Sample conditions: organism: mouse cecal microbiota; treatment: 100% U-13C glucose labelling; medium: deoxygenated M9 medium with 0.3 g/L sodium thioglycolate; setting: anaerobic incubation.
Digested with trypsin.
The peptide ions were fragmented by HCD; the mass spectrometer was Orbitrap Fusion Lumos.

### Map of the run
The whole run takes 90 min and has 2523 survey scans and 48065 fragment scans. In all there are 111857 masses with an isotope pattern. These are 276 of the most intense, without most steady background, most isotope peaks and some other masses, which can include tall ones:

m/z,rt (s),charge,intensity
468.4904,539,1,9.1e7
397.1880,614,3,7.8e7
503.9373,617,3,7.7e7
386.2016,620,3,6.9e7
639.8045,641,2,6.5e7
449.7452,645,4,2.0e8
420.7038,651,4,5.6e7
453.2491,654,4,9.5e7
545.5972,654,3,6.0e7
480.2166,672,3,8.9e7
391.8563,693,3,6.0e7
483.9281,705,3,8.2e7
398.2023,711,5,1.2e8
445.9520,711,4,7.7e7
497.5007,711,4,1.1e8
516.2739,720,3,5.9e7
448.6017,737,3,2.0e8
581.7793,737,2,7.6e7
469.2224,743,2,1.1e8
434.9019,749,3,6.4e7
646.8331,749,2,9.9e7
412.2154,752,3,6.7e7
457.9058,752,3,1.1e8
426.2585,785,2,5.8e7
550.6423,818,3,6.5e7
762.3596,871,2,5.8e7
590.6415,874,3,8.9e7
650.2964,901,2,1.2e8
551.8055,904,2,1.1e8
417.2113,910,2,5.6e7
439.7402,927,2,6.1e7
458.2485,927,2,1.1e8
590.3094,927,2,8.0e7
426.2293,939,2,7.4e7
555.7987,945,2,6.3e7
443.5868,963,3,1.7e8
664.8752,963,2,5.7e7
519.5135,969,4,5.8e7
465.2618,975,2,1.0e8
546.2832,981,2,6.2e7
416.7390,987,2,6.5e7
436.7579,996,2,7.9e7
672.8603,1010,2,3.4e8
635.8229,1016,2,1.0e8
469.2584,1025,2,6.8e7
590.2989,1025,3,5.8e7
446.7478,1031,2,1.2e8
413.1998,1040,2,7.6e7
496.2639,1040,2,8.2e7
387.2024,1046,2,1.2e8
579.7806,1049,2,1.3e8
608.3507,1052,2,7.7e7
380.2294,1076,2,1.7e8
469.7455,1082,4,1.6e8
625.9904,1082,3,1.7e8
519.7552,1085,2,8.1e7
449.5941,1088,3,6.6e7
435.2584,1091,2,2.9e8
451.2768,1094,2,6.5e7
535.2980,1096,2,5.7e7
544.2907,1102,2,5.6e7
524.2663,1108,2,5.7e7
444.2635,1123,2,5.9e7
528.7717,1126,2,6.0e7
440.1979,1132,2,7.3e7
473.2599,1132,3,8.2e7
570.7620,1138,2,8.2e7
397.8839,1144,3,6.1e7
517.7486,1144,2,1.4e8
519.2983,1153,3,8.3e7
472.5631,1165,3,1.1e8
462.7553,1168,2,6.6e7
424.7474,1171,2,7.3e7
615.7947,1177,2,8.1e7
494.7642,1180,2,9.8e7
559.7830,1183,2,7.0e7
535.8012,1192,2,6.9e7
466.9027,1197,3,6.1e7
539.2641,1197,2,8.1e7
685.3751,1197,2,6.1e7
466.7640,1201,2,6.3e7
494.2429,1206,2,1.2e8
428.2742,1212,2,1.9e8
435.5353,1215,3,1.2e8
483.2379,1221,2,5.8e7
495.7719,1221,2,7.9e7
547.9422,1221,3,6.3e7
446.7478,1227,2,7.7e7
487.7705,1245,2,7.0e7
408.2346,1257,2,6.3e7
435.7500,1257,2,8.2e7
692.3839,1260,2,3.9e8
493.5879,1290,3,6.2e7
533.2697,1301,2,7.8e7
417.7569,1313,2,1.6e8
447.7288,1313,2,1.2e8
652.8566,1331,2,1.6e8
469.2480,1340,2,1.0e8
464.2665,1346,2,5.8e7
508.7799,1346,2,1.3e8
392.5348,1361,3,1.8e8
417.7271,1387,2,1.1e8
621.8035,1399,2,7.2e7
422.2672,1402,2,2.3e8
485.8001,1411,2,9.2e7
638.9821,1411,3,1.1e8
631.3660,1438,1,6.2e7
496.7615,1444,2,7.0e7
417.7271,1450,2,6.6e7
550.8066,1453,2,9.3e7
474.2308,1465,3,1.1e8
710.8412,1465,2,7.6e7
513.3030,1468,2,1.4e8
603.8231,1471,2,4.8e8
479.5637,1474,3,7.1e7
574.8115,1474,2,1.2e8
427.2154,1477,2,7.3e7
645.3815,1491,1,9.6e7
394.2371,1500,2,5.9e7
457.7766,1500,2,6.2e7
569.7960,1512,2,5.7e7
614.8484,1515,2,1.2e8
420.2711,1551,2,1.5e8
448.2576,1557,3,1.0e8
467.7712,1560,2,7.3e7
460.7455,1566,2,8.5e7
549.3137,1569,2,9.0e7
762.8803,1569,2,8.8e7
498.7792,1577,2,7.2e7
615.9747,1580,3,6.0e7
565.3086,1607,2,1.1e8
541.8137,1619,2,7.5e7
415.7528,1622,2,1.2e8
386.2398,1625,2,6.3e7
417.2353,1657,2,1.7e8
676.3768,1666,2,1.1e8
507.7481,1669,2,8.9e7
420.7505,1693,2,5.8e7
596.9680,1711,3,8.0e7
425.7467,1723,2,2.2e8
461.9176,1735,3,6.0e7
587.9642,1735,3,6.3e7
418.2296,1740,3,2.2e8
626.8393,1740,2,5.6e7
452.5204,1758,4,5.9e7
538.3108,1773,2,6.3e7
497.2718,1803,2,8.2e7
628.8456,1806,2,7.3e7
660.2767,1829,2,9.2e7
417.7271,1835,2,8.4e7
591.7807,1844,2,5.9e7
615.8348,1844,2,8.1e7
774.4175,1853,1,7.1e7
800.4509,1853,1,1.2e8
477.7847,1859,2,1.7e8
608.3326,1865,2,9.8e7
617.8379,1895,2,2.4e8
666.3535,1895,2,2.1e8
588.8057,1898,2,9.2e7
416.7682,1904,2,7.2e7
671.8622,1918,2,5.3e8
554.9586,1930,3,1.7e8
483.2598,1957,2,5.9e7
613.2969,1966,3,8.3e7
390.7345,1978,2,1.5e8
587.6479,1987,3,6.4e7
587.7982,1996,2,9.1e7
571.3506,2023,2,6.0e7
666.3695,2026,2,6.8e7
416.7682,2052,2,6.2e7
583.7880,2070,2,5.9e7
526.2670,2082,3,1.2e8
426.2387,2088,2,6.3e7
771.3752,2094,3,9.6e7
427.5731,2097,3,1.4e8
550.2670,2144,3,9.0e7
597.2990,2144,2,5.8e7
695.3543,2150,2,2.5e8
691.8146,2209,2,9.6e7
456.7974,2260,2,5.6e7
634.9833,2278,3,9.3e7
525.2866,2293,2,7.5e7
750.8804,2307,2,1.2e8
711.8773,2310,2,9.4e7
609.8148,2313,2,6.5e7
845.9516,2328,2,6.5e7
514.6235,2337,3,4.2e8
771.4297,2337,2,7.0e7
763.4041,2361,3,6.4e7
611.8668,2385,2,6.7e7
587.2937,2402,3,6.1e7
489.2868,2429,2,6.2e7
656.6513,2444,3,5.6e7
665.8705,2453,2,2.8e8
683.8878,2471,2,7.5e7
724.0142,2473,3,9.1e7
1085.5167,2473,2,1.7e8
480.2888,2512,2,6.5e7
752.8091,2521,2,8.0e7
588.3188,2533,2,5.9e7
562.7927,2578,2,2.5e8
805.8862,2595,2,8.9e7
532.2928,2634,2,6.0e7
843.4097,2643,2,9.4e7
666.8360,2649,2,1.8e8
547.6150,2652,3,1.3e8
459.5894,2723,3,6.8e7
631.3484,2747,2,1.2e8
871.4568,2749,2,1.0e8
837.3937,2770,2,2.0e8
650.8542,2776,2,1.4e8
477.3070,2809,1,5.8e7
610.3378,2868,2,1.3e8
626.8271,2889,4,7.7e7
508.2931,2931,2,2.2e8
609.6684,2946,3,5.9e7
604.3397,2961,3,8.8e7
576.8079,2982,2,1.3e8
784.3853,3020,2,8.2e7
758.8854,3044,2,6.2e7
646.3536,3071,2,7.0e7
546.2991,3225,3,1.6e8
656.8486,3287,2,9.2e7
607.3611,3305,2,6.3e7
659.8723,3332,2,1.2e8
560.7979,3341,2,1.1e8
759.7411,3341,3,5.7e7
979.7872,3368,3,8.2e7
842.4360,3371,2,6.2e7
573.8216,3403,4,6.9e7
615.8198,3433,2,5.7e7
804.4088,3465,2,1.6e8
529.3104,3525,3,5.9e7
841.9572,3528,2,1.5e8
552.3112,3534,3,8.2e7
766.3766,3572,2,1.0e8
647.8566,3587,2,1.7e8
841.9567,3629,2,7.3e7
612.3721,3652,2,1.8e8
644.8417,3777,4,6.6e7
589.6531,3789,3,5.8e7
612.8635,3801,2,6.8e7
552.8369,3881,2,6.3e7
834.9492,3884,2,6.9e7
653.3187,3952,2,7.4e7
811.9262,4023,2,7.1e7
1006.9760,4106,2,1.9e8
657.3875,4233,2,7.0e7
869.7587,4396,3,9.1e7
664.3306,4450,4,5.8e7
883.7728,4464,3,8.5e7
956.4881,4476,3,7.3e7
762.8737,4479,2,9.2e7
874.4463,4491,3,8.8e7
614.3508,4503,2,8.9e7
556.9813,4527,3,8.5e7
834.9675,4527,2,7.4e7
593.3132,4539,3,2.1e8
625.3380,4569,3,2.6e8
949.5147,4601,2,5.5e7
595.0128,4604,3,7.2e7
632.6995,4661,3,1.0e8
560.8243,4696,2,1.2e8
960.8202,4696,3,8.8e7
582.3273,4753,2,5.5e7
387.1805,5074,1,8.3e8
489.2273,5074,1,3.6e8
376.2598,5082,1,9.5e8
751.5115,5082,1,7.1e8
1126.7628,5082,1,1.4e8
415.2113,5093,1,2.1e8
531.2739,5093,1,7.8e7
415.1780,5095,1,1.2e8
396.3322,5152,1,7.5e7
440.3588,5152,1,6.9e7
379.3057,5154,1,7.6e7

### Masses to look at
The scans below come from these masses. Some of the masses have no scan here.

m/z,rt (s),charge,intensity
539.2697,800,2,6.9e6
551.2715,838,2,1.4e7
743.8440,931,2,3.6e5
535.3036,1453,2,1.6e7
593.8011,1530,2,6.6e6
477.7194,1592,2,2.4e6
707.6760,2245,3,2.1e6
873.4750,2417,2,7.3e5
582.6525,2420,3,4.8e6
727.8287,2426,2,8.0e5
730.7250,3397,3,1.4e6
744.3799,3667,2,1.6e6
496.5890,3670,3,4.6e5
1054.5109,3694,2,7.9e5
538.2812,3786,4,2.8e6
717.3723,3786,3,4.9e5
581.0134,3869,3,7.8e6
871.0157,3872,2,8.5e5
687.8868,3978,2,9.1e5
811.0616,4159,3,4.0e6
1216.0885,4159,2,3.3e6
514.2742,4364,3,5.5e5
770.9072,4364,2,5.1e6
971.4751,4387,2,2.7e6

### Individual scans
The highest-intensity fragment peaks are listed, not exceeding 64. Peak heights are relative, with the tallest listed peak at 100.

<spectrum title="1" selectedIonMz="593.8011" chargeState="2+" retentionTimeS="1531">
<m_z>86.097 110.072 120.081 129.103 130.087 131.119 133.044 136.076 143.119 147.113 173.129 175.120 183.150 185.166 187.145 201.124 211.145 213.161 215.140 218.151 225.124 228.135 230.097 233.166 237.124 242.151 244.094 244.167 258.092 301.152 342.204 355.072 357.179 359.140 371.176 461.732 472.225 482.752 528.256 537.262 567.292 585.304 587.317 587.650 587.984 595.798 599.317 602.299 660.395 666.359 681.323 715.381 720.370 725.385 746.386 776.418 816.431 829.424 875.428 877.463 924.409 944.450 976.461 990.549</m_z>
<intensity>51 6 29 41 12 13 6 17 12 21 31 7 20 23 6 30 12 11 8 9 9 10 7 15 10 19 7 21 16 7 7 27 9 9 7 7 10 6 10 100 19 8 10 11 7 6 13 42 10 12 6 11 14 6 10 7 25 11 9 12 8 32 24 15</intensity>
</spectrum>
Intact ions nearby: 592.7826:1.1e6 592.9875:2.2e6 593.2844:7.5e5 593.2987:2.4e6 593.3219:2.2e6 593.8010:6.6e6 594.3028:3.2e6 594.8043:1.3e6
Likeliest peptide: LPC[Carbamidomethyl]TLPC[Carbamidomethyl]TPK
Certainty: firm
Fragment matches:
86.097 → imm(L/I)
129.103 → y1-H2O
130.087 → y1-NH3
133.044 → imm(C(cam))
147.113 → y1
183.150 → a2
211.145 → b2
244.167 → y2
359.140 → internal PC[Carbamidomethyl]T
371.176 → b3
472.225 → b4
528.256 → y9-H2O++
537.262 → y9++
585.304 → b5
602.299 → y5
715.381 → y6
816.431 → y7
976.461 → y8

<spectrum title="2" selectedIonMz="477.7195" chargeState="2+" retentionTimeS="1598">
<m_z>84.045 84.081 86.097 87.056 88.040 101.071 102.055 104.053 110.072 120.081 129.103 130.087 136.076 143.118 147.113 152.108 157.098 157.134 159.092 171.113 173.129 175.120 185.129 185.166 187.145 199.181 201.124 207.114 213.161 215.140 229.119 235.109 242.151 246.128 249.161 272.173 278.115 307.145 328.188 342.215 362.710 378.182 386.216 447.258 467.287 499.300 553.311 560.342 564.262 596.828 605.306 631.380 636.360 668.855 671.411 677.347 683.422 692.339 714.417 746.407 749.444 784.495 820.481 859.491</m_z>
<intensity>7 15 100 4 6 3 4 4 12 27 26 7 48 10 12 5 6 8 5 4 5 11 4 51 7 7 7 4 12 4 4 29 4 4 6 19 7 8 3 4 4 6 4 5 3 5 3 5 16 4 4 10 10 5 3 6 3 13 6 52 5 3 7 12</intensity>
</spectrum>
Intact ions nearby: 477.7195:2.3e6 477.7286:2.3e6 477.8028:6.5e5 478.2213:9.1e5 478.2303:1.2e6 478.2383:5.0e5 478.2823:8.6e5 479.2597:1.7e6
Likeliest peptide: DFSWNASK
Certainty: tentative
Fragment matches:
84.081 → imm(K-NH3)
87.056 → imm(N)
88.040 → a1
120.081 → imm(F)
129.103 → y1-H2O
130.087 → y1-NH3
147.113 → y1
159.092 → imm(W)
235.109 → a2
605.306 → y5
692.339 → y6

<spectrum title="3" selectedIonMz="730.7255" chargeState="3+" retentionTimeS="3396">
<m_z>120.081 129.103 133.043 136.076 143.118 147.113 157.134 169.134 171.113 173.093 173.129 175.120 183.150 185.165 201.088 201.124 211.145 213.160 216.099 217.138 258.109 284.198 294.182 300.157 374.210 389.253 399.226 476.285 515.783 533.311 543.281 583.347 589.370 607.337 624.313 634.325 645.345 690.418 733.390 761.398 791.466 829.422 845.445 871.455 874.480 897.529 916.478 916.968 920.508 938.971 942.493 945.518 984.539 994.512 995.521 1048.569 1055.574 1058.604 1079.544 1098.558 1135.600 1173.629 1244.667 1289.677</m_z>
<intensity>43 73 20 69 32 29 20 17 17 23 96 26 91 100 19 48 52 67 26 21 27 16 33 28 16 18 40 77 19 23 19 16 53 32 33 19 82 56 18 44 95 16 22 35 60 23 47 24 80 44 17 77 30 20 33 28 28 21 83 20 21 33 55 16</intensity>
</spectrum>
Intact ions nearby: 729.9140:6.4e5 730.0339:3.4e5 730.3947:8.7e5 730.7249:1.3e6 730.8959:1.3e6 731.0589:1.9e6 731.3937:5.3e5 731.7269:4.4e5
Likeliest peptide: TVDNLKAEIASQETTISTLR
Certainty: firm
Fragment matches:
173.129 → a2
175.120 → y1
201.124 → b2
389.253 → y3
476.285 → y4
515.783 → y9-H2O++
543.281 → b5
589.370 → y5
690.418 → y6
791.466 → y7
871.455 → b8
920.508 → y8
984.539 → b9
995.521 → y18++
1048.569 → y9
1055.574 → b10
1135.600 → y10

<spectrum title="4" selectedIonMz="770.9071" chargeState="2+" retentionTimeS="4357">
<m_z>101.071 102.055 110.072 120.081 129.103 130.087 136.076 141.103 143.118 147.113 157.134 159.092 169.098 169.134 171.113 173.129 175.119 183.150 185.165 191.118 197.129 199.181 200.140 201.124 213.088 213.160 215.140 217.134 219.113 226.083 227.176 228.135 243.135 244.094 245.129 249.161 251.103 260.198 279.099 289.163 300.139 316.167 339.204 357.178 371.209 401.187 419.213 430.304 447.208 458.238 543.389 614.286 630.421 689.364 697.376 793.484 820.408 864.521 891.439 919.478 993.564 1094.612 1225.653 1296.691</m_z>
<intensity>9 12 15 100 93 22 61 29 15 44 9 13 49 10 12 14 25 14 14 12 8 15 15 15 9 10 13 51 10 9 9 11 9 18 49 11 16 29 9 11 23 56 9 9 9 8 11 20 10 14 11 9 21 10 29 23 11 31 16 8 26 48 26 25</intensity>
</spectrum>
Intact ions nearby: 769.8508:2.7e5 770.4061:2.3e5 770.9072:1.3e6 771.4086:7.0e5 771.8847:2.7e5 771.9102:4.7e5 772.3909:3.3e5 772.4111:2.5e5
Likeliest peptide: FPAMTEAYSLGLIK
Certainty: firm
Fragment matches:
102.055 → imm(E)
120.081 → imm(F)
129.103 → y1-H2O
130.087 → y1-NH3
136.076 → imm(Y)
141.103 → internal PA-CO
143.118 → internal LG-CO
147.113 → y1
169.098 → internal PA
171.113 → internal LG
173.129 → internal SL-CO
199.181 → internal LI-CO
201.124 → internal SL
217.134 → a2
227.176 → internal LI
245.129 → b2
251.103 → internal YS
260.198 → y2
300.139 → internal PAM
316.167 → b3
401.187 → internal PAMT
419.213 → a4
430.304 → y4
447.208 → b4
543.389 → y5
630.421 → y6
697.376 → y13++
793.484 → y7
864.521 → y8
993.564 → y9
1094.612 → y10
1225.653 → y11
1296.691 → y12

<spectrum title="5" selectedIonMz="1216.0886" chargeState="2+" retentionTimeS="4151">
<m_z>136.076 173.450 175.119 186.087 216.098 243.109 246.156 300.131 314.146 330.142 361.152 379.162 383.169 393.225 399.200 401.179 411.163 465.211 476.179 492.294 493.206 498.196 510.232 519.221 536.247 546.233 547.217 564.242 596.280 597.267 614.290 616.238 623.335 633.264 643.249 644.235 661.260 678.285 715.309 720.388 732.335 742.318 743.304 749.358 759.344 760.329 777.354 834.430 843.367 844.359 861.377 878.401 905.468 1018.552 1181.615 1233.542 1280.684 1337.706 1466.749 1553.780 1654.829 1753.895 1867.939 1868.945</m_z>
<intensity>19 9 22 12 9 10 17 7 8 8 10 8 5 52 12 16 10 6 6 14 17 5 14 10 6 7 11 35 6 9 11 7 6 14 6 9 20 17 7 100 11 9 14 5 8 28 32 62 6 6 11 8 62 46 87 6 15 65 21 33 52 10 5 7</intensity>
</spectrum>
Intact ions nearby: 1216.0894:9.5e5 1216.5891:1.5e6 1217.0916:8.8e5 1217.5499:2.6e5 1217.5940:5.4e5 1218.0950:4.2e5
Likeliest peptide: YSQNANVTSEGVYLANPMVFAR
Certainty: firm
Fragment matches:
136.076 → imm(Y)
175.119 → y1
186.087 → internal NA
216.098 → internal SQ
243.109 → internal QN
246.156 → y2
300.131 → internal NAN
314.146 → internal QNA
330.142 → internal SQN
361.152 → b3-H2O
379.162 → b3
393.225 → y3
399.200 → internal NANV
401.179 → internal SQNA
465.211 → a4
476.179 → b4-NH3
492.294 → y4
493.206 → b4
536.247 → a5
546.233 → b5-H2O
547.217 → b5-NH3
564.242 → b5
623.335 → y5
661.260 → b6-NH3
678.285 → b6
720.388 → y6
749.358 → a7
759.344 → b7-H2O
760.329 → b7-NH3
777.354 → b7
834.430 → y7
861.377 → b8-NH3
878.401 → b8
905.468 → y8
1018.552 → y9
1181.615 → y10
1233.542 → b12-NH3
1280.684 → y11
1337.706 → y12
1466.749 → y13
1553.780 → y14
1654.829 → y15
1753.895 → y16
1867.939 → y17
1868.945 → y17 iso1

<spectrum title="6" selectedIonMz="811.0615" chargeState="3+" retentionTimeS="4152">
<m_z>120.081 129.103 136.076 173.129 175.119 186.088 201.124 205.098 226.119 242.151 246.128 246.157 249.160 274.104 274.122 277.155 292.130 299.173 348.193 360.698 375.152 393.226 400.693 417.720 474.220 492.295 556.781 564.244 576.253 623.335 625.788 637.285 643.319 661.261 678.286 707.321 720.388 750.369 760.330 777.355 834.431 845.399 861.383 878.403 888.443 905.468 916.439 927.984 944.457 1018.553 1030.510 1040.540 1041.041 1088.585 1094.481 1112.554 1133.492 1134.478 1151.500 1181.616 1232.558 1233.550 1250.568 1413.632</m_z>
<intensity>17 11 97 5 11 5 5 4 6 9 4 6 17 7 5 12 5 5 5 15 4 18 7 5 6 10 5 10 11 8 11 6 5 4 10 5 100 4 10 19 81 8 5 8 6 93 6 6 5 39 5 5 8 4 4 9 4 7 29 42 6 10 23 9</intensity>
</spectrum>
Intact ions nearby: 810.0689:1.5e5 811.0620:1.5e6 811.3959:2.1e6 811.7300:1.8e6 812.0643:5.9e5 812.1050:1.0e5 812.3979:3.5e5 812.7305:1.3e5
The same neutral mass as scan 5, in a different charge state and at about the same time. Shared peaks include that scan's y3, y4, y5, y6, y7, y8, y9 and y10.
Likeliest peptide: YSQNANVTSEGVYLANPMVFAR
Certainty: firm
Fragment matches:
120.081 → imm(F)
136.076 → imm(Y)
173.129 → internal VT-CO
175.119 → y1
186.088 → internal NA
201.124 → internal VT
246.157 → y2
249.160 → internal YL-CO
274.104 → internal SEG
277.155 → internal YL
299.173 → internal LAN
348.193 → internal YLA
360.698 → y6++
375.152 → internal TSEG
393.226 → y3
417.720 → y7++
492.295 → y4
564.244 → b5
623.335 → y5
661.261 → b6-NH3
678.286 → b6
720.388 → y6
760.330 → b7-NH3
777.355 → b7
834.431 → y7
861.383 → b8-NH3
878.403 → b8
888.443 → y8-NH3
905.468 → y8
1018.553 → y9
1094.481 → b10
1133.492 → b11-H2O
1134.478 → b11-NH3
1151.500 → b11
1181.616 → y10
1232.558 → b12-H2O
1233.550 → b12-NH3
1250.568 → b12
1413.632 → b13

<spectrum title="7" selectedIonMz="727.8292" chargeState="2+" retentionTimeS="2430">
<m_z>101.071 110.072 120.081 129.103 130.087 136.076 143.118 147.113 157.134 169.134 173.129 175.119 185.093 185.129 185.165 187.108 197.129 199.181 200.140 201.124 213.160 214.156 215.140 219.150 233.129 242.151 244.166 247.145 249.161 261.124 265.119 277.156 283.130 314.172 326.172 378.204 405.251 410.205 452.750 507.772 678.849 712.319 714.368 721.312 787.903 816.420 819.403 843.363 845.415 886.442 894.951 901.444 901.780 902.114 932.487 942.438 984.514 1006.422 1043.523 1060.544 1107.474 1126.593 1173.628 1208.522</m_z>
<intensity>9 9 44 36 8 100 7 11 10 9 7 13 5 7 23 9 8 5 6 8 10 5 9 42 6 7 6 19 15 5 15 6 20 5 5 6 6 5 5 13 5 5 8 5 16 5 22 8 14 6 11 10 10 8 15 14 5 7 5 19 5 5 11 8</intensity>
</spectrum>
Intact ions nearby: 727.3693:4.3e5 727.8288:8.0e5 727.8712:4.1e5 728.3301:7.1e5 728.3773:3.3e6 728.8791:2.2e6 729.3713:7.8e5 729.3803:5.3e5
Likeliest peptide: FVTTYMDDYATK
Certainty: good
Fragment matches:
120.081 → imm(F)
129.103 → y1-H2O
130.087 → y1-NH3
136.076 → imm(Y)
147.113 → y1
219.150 → a2
247.145 → b2
712.319 → y6
843.363 → y7
1006.422 → y8
1107.474 → y9
1208.522 → y10

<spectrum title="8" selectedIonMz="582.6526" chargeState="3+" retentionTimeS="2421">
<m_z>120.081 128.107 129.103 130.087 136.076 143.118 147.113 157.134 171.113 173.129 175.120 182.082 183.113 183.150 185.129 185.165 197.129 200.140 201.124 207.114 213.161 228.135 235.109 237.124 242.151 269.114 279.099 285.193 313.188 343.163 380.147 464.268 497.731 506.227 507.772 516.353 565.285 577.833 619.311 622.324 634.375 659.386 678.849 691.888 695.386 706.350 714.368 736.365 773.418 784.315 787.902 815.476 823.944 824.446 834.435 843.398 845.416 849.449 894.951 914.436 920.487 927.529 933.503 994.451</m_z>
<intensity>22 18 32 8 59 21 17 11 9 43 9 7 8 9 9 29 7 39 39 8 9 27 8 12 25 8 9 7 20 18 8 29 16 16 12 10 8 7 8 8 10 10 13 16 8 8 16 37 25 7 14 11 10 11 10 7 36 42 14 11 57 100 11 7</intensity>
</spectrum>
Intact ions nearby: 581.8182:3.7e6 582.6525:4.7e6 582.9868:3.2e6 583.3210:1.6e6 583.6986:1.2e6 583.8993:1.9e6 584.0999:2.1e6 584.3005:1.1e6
Likeliest peptide: VTYDINIPAGIKEGQK
Certainty: firm
Fragment matches:
129.103 → y1-H2O
130.087 → y1-NH3
136.076 → imm(Y)
147.113 → y1
173.129 → a2
183.113 → b2-H2O
201.124 → b2
343.163 → internal DIN
380.147 → internal TYD
464.268 → y9++
506.227 → internal YDIN
577.833 → y11++
634.375 → y12++
691.888 → y13++
706.350 → b6
773.418 → y14++
823.944 → y15++
824.446 → y15++ iso1
927.529 → y9
Apparently also in the isolation window: AGIALNDNFVK, 2+, precursor 581.32. Ions: b3 242.151, b4 313.188, y5 622.324, y6 736.365, y7 849.449, y8 920.487

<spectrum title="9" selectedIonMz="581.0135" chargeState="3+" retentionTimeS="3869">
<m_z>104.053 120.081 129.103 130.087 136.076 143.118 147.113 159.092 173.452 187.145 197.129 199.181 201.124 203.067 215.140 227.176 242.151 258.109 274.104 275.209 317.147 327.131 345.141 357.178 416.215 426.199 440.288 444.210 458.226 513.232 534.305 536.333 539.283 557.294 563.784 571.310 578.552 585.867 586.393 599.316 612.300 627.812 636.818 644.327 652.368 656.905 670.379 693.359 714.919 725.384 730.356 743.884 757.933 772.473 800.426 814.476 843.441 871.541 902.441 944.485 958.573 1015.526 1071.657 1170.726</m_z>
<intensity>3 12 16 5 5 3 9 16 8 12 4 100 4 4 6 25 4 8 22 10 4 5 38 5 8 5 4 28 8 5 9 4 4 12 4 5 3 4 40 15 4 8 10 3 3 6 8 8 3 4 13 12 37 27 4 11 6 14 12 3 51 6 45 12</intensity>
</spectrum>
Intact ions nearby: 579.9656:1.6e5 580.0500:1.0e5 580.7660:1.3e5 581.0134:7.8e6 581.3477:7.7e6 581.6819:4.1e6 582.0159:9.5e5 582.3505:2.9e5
Likeliest peptide: LLSDAAVISVWPTIKK
Certainty: firm
Fragment matches:
129.103 → y1-H2O
130.087 → y1-NH3
147.113 → y1
159.092 → imm(W)
187.145 → internal TI-CO
197.129 → internal TI-H2O
199.181 → a2
201.124 → internal LS
203.067 → internal SD
215.140 → internal TI
227.176 → b2
242.151 → internal AAV
258.109 → internal DAA
274.104 → internal SDA
275.209 → y2
345.141 → internal SDAA
357.178 → internal DAAV
440.288 → internal PTIK
536.333 → y9++
571.310 → b6
585.867 → y10++
586.393 → y5
652.368 → b7-H2O
656.905 → y12++
670.379 → b7
757.933 → y14++
772.473 → y6
814.476 → y15++
871.541 → y7
958.573 → y8
1071.657 → y9
1170.726 → y10

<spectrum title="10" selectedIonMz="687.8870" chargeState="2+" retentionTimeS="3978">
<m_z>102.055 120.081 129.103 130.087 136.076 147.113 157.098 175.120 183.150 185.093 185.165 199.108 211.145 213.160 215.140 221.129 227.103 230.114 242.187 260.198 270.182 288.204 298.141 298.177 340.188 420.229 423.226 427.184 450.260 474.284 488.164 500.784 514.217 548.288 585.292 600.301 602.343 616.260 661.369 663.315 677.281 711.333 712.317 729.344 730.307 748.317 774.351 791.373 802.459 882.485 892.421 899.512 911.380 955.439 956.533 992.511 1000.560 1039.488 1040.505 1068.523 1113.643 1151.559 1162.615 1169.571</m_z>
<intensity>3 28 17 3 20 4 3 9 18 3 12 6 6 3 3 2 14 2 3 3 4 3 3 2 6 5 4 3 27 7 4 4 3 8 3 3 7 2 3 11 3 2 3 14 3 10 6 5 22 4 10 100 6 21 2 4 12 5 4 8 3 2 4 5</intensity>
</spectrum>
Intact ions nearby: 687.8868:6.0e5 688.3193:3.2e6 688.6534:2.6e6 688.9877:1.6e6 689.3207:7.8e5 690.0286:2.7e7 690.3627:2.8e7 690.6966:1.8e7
Likeliest peptide: VIGLDMASIVAGTK
Certainty: tentative
Fragment matches:
129.103 → y1-H2O
130.087 → y1-NH3
147.113 → y1
185.165 → a2
213.160 → b2
242.187 → a3
270.182 → b3
882.485 → b9-H2O
992.511 → y10
1162.615 → y12

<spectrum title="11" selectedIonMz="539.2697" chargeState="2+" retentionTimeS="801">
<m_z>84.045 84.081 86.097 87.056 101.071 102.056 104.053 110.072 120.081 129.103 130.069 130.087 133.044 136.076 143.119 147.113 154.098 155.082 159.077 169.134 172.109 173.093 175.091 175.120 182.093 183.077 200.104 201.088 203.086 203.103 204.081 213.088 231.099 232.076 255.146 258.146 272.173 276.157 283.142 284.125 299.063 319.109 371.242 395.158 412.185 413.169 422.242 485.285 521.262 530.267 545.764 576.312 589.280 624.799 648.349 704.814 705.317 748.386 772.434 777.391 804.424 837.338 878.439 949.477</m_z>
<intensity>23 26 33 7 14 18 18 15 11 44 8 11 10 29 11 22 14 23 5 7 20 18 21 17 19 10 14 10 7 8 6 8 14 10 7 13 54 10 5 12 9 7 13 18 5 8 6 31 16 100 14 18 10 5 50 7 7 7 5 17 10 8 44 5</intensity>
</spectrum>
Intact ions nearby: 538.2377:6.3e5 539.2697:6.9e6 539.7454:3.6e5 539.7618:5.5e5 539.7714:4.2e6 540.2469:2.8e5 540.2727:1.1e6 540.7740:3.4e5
Likeliest peptide: QATEYNVPR
Certainty: firm
Fragment matches:
84.045 → imm(E-H2O)
87.056 → imm(N)
101.071 → a1
102.056 → imm(E)
136.076 → imm(Y)
155.082 → internal AT-H2O
172.109 → a2
173.093 → internal AT
175.120 → y1
182.093 → b2-H2O
183.077 → b2-NH3
200.104 → b2
203.103 → internal TE-CO
213.088 → internal TE-H2O
231.099 → internal TE
255.146 → y2-NH3
272.173 → y2
283.142 → b3-H2O
284.125 → b3-NH3
371.242 → y3
412.185 → b4-H2O
413.169 → b4-NH3
485.285 → y4
530.267 → prec-H2O++
648.349 → y5
777.391 → y6
878.439 → y7
949.477 → y8

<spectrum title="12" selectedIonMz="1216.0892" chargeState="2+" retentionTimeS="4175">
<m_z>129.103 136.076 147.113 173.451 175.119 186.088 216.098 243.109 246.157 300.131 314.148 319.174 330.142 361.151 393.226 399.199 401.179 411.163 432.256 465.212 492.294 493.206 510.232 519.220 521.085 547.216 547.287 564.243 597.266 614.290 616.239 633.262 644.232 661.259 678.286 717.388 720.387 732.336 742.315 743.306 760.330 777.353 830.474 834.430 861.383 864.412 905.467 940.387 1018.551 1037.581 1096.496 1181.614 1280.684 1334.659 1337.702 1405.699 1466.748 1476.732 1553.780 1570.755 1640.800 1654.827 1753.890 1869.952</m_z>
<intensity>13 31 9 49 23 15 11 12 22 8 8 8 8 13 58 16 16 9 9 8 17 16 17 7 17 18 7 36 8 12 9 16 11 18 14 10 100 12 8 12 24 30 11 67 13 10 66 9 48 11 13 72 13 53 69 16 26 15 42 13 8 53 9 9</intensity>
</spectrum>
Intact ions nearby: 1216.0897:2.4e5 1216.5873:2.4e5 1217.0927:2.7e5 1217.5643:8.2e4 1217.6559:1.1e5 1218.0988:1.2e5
The same neutral mass as scan 6, at another charge and at about the same time. The peaks in common include that scan's y2, y3, y4, y6, y7, y8, y9 and y10.
Likeliest peptide: YSQNANVTSEGVYLANPMVFAR
Certainty: firm
Fragment matches:
136.076 → imm(Y)
175.119 → y1
186.088 → internal NA
216.098 → internal SQ
243.109 → internal QN
246.157 → y2
300.131 → internal NAN
314.148 → internal QNA
330.142 → internal SQN
361.151 → b3-H2O
393.226 → y3
399.199 → internal NANV
401.179 → internal SQNA
465.212 → a4
492.294 → y4
493.206 → b4
547.216 → b5-NH3
564.243 → b5
661.259 → b6-NH3
678.286 → b6
720.387 → y6
760.330 → b7-NH3
777.353 → b7
834.430 → y7
861.383 → b8-NH3
905.467 → y8
1018.551 → y9
1181.614 → y10
1280.684 → y11
1337.702 → y12
1466.748 → y13
1553.780 → y14
1654.827 → y15
1753.890 → y16

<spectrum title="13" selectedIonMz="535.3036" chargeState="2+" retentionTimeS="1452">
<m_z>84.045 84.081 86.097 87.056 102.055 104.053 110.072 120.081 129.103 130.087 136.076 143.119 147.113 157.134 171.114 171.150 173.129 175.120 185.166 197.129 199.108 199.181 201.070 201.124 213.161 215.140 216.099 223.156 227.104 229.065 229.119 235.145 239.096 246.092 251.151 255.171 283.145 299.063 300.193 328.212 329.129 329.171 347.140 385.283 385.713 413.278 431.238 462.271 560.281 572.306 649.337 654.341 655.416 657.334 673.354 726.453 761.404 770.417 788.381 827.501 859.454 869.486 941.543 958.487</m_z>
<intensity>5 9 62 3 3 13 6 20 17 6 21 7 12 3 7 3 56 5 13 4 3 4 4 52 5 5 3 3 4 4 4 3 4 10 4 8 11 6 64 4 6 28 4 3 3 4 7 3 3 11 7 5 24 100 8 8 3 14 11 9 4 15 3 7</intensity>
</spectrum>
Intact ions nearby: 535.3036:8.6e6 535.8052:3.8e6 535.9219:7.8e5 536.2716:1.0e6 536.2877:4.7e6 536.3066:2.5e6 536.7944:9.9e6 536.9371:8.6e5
Likeliest peptide: SIVIPEAANR
Certainty: fair
Next best: SLVIPEAANR - speculative
Leucine and isoleucine cannot be told apart here.
Fragment matches (best match):
84.045 → imm(E-H2O)
86.097 → imm(L/I)
87.056 → imm(N)
102.055 → imm(E)
173.129 → a2
175.120 → y1
185.166 → internal IV-CO
199.108 → internal PE-CO
201.124 → b2
213.161 → internal IV
227.104 → internal PE
300.193 → b3
329.171 → y6++
385.283 → a4
385.713 → y7++
413.278 → b4
431.238 → y4
560.281 → y5
657.334 → y6
770.417 → y7
869.486 → y8

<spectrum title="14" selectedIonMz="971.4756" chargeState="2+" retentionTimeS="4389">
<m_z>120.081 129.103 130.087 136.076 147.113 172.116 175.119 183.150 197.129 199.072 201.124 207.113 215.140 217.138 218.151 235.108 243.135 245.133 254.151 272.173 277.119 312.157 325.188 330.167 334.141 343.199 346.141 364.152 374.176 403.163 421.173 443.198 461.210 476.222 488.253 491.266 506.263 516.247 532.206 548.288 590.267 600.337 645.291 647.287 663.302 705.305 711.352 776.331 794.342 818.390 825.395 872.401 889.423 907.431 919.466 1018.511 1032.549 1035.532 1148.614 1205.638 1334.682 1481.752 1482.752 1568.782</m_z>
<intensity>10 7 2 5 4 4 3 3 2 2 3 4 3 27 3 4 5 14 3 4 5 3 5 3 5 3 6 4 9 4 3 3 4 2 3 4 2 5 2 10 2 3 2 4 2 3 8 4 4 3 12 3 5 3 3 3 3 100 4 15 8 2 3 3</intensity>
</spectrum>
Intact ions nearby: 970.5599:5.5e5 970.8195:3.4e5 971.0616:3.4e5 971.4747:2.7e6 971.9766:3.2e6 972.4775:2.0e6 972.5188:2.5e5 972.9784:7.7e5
Likeliest peptide: MLESFEGIPINYGC[Carbamidomethyl]LAK
Certainty: firm
Fragment matches:
120.081 → imm(F)
129.103 → y1-H2O
130.087 → y1-NH3
136.076 → imm(Y)
147.113 → y1
201.124 → y2-NH3
207.113 → internal SF-CO
215.140 → internal LE-CO
217.138 → a2
218.151 → y2
235.108 → internal SF
243.135 → internal LE
245.133 → b2
277.119 → internal FE
312.157 → internal LES-H2O
325.188 → internal PIN
330.167 → internal LES
334.141 → internal FEG
346.141 → internal ESF-H2O
364.152 → internal ESF
374.176 → b3
421.173 → internal SFEG
443.198 → b4-H2O
461.210 → b4
488.253 → internal PINY
491.266 → y4
548.288 → y5
590.267 → b5-H2O
705.305 → internal PINYGC[Carbamidomethyl]
711.352 → y6
776.331 → b7-H2O
794.342 → b7
825.395 → y7
889.423 → b8-H2O
907.431 → b8
1018.511 → y9-NH3
1035.532 → y9
1148.614 → y10
1205.638 → y11
1334.682 → y12
1481.752 → y13
1482.752 → y13 iso1
1568.782 → y14

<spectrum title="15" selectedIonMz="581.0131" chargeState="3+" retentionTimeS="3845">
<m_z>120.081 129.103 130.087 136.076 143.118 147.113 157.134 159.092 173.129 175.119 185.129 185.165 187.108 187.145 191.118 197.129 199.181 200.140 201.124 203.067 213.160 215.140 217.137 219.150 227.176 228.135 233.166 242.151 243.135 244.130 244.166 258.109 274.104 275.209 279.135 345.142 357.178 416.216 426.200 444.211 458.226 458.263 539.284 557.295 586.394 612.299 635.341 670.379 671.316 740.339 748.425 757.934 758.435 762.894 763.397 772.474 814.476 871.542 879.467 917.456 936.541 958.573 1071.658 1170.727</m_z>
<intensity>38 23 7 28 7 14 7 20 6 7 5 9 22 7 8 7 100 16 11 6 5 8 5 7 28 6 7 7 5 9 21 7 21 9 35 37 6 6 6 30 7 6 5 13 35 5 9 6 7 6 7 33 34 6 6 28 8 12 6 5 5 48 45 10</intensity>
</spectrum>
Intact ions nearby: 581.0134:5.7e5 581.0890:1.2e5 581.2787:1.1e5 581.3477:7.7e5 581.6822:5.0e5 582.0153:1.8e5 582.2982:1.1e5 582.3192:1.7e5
Same precursor as scan 9 and at about the same time. The peaks in common include that scan's y5, y6, y7, y8, y9, y10, y14++ and y15++.
Likeliest peptide: LLSDAAVISVWPTIKK
Certainty: firm
Fragment matches:
129.103 → y1-H2O
130.087 → y1-NH3
147.113 → y1
159.092 → imm(W)
173.129 → internal LS-CO
185.165 → internal VI-CO
187.108 → internal SV
187.145 → internal TI-CO
197.129 → internal TI-H2O
199.181 → a2
201.124 → internal LS
203.067 → internal SD
213.160 → internal VI
215.140 → internal TI
227.176 → b2
242.151 → internal AAV
258.109 → internal DAA
274.104 → internal SDA
275.209 → y2
345.142 → internal SDAA
357.178 → internal DAAV
586.394 → y5
670.379 → b7
757.934 → y14++
758.435 → y14++ iso1
772.474 → y6
814.476 → y15++
871.542 → y7
958.573 → y8
1071.658 → y9
1170.727 → y10

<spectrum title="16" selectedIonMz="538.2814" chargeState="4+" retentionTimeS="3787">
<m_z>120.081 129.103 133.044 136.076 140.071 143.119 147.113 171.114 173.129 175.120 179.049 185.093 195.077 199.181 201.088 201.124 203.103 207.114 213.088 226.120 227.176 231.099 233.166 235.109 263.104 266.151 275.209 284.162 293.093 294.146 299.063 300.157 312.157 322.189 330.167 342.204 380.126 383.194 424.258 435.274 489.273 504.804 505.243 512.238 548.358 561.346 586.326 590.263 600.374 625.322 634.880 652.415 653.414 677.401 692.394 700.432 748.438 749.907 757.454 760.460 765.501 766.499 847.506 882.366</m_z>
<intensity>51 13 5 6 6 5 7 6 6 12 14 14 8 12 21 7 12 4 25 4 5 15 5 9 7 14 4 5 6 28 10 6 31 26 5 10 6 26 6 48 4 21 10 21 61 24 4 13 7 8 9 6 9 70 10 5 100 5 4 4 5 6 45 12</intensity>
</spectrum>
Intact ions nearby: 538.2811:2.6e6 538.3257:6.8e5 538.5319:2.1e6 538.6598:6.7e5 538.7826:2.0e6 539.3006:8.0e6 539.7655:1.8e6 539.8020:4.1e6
Likeliest peptide: NKFDFDDFLNQIHQIKK
Certainty: firm
Fragment matches:
120.081 → imm(F)
129.103 → y1-H2O
147.113 → y1
226.120 → b2-NH3
275.209 → y2
504.804 → y8++
505.243 → b4
561.346 → y9++
634.880 → y10++
653.414 → y5
692.394 → y11++
749.907 → y12++
766.499 → y6
882.366 → b7

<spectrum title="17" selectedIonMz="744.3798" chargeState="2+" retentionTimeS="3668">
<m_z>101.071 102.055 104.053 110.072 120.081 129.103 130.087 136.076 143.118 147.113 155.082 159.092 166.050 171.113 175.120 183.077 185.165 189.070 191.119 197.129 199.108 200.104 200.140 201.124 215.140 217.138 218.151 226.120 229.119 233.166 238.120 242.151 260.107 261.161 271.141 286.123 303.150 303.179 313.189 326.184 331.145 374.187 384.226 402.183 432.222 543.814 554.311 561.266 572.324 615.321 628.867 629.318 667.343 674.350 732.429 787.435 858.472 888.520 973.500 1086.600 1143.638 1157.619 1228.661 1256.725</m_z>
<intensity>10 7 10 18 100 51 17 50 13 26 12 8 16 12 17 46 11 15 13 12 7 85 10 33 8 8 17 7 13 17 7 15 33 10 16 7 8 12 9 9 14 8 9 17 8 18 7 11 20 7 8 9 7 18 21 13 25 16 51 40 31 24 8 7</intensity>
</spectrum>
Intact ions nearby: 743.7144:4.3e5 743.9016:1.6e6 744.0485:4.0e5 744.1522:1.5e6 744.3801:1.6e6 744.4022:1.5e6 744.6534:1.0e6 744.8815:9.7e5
Likeliest peptide: MGAAAIDALLEEQR
Certainty: firm
Fragment matches:
101.071 → imm(Q)
102.055 → imm(E)
104.053 → imm(M)
175.120 → y1
189.070 → b2
260.107 → b3
271.141 → internal GAAA
303.150 → a4
303.179 → y2
331.145 → b4
374.187 → a5
402.183 → b5
432.222 → y3
561.266 → y4
674.350 → y5
787.435 → y6
858.472 → y7
973.500 → y8
1157.619 → y10
1228.661 → y11
Apparently also in the isolation window: AQIQDENRPIGSFLFLGPTGVGKTEVAK, 4+, precursor 743.90. Ions: y1 147.113, b2 200.104, y2 218.151, b3 313.189, y7 732.429, y9 888.520, y12 1143.638, y13 1256.725

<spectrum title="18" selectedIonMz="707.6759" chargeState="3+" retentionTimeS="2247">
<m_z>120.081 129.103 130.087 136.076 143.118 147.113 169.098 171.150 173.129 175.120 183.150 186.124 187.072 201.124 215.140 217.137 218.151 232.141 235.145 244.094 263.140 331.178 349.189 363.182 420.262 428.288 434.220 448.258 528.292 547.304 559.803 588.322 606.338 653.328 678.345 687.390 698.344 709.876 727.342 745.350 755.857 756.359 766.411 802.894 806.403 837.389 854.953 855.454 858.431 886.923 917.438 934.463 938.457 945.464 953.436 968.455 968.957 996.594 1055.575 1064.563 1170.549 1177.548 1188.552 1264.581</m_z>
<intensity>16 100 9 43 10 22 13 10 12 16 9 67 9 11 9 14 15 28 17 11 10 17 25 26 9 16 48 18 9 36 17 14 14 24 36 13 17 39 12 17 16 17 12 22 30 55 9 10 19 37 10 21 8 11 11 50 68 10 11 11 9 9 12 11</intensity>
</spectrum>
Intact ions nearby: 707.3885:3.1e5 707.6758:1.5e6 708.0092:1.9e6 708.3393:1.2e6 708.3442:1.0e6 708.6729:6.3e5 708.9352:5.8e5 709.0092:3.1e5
Likeliest peptide: no confident match

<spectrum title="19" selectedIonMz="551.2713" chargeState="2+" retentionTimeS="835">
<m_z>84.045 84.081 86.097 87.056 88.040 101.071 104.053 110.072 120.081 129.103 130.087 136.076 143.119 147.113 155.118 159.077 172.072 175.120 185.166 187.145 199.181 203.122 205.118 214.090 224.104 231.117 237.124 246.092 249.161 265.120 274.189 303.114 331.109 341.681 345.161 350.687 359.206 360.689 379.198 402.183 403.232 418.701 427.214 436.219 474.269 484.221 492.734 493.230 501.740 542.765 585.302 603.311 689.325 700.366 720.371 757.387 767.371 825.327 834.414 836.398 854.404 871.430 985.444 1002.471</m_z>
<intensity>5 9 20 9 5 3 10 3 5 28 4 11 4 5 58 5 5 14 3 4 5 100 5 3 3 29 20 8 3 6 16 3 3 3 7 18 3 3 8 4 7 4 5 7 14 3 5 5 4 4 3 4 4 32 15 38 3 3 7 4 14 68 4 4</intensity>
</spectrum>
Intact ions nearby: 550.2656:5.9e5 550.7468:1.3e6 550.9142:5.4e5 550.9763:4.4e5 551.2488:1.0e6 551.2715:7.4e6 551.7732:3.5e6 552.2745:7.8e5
Likeliest peptide: VMNGPEAEVR
Certainty: firm
Fragment matches:
84.045 → imm(E-H2O)
87.056 → imm(N)
104.053 → imm(M)
172.072 → internal NG
175.120 → y1
203.122 → a2
231.117 → b2
246.092 → internal MN
274.189 → y2
303.114 → internal MNG
341.681 → y6-H2O++
345.161 → b3
350.687 → y6++
379.198 → y7++
402.183 → b4
403.232 → y3
427.214 → y8-H2O++
436.219 → y8++
474.269 → y4
492.734 → y9-H2O++
493.230 → y9-NH3++
501.740 → y9++
542.765 → prec-NH3++
585.302 → y5-H2O
603.311 → y5
700.366 → y6
757.387 → y7
854.404 → y8-NH3
871.430 → y8
985.444 → y9-NH3
1002.471 → y9

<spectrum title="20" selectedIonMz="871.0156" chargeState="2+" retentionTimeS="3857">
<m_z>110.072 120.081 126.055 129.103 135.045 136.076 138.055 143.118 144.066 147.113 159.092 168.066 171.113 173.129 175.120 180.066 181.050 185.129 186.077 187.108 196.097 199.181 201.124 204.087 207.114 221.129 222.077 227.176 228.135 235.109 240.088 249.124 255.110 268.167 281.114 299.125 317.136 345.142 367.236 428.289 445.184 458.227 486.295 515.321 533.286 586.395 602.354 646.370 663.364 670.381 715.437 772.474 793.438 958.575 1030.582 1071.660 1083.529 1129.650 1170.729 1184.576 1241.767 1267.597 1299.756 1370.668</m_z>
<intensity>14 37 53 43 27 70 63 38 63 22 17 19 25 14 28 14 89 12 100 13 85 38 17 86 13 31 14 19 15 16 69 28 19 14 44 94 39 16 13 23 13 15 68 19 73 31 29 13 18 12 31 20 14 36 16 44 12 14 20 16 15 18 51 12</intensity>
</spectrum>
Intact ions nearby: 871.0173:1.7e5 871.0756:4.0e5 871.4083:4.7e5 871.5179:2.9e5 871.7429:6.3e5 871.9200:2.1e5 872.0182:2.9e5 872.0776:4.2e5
Same neutral mass as scan 15, in a different charge state and at about the same time. Shared peaks include scan 15's b2, b7, y1, y5, y6, y8, y9 and y10.
Likeliest peptide: LLSDAAVISVWPTIKK
Certainty: good
Fragment matches:
129.103 → y1-H2O
147.113 → y1
159.092 → imm(W)
199.181 → a2
227.176 → b2
586.395 → y5
670.381 → b7
772.474 → y6
958.575 → y8
1071.660 → y9
1170.729 → y10
1241.767 → y11

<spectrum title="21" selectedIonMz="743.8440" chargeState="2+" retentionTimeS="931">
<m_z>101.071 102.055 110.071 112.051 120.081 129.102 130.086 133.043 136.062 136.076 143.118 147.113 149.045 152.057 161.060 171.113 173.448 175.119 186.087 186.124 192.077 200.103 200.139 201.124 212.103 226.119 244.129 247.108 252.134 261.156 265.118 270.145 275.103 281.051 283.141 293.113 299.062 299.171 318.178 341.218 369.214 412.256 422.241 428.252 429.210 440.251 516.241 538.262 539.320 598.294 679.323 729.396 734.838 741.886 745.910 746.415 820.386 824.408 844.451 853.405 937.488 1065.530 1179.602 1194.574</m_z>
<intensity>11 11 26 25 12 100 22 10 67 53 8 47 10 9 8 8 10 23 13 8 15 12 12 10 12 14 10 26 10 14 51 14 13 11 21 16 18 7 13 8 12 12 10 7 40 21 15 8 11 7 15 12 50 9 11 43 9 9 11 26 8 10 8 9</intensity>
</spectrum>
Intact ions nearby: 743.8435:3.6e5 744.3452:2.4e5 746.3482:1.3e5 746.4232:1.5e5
Likeliest peptide: EYEELREGYGNK
Certainty: firm
Fragment matches:
102.055 → a1
129.102 → y1-H2O
130.086 → y1-NH3
136.076 → imm(Y)
147.113 → y1
244.129 → y2-NH3
261.156 → y2
265.118 → a2
275.103 → b2-H2O
293.113 → b2
318.178 → y3
538.262 → y5
679.323 → y11++
734.838 → prec-H2O++
820.386 → b6
1065.530 → y9
1194.574 → y10

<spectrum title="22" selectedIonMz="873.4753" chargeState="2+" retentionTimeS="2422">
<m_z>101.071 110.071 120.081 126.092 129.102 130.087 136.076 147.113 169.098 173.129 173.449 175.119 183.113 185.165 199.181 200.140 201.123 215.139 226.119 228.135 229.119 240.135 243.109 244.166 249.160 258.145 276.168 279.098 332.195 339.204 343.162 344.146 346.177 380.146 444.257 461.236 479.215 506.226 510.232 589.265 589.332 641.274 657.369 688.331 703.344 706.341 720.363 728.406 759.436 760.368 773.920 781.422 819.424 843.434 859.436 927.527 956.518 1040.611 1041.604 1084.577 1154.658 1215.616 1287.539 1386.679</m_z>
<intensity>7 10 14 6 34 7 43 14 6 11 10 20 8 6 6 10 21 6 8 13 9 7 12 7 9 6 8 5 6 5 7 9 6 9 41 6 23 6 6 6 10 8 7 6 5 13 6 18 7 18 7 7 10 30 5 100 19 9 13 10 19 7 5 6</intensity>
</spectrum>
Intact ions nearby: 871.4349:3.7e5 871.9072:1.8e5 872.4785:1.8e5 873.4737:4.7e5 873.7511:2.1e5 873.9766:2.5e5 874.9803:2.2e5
Same neutral mass as scan 8, in a different charge state and at about the same time. The peaks in common include that scan's b2, b6, y1 and y9.
Likeliest peptide: VTYDINIPAGIKEGQK
Certainty: firm
Fragment matches:
101.071 → imm(Q)
129.102 → y1-H2O
130.087 → y1-NH3
136.076 → imm(Y)
147.113 → y1
169.098 → internal PA
173.129 → a2
183.113 → b2-H2O
200.140 → internal IN-CO
201.123 → b2
226.119 → internal PAG
228.135 → internal IN
229.119 → internal DI
258.145 → y2-NH3
279.098 → internal YD
332.195 → y3
339.204 → internal IPAG
343.162 → internal DIN
346.177 → b3-H2O
380.146 → internal TYD
461.236 → y4
479.215 → b4
506.226 → internal YDIN
589.332 → y5
688.331 → b6-H2O
706.341 → b6
759.436 → y7
819.424 → b7
927.527 → y9
1040.611 → y10
1154.658 → y11

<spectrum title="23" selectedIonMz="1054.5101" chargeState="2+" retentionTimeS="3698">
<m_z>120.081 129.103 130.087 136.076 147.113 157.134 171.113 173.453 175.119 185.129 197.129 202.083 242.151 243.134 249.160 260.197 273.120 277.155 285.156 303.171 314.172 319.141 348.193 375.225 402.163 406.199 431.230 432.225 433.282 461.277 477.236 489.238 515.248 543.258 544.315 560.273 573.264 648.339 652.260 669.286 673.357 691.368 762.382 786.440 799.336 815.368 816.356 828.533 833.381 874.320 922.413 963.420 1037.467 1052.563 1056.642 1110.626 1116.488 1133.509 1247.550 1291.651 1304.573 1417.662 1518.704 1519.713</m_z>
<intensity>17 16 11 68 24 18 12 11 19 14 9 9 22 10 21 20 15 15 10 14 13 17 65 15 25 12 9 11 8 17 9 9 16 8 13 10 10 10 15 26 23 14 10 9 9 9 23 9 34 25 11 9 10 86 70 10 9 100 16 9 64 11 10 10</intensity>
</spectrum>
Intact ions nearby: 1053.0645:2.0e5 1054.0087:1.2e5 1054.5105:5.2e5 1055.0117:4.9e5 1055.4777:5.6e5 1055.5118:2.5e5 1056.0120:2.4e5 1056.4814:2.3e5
Likeliest peptide: no peptide assigned

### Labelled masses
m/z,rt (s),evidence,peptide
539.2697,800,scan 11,QATEYNVPR
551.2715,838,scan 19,VMNGPEAEVR
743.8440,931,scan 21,EYEELREGYGNK
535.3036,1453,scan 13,SIVIPEAANR (I or L uncertain)
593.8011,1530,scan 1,LPC[Carbamidomethyl]TLPC[Carbamidomethyl]TPK
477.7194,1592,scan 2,DFSWNASK (uncertain)
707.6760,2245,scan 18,unassigned
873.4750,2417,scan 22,VTYDINIPAGIKEGQK
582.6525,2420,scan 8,VTYDINIPAGIKEGQK
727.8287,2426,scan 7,FVTTYMDDYATK
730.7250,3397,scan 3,TVDNLKAEIASQETTISTLR
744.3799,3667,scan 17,MGAAAIDALLEEQR
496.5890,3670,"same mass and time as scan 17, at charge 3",MGAAAIDALLEEQR
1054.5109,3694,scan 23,unassigned
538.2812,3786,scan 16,NKFDFDDFLNQIHQIKK
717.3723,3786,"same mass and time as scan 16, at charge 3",NKFDFDDFLNQIHQIKK
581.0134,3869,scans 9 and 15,LLSDAAVISVWPTIKK
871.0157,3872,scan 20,LLSDAAVISVWPTIKK
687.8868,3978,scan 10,VIGLDMASIVAGTK (uncertain)
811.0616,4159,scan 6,YSQNANVTSEGVYLANPMVFAR
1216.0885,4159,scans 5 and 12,YSQNANVTSEGVYLANPMVFAR
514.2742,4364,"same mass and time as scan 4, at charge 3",FPAMTEAYSLGLIK
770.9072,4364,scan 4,FPAMTEAYSLGLIK
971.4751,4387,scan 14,MLESFEGIPINYGC[Carbamidomethyl]LAK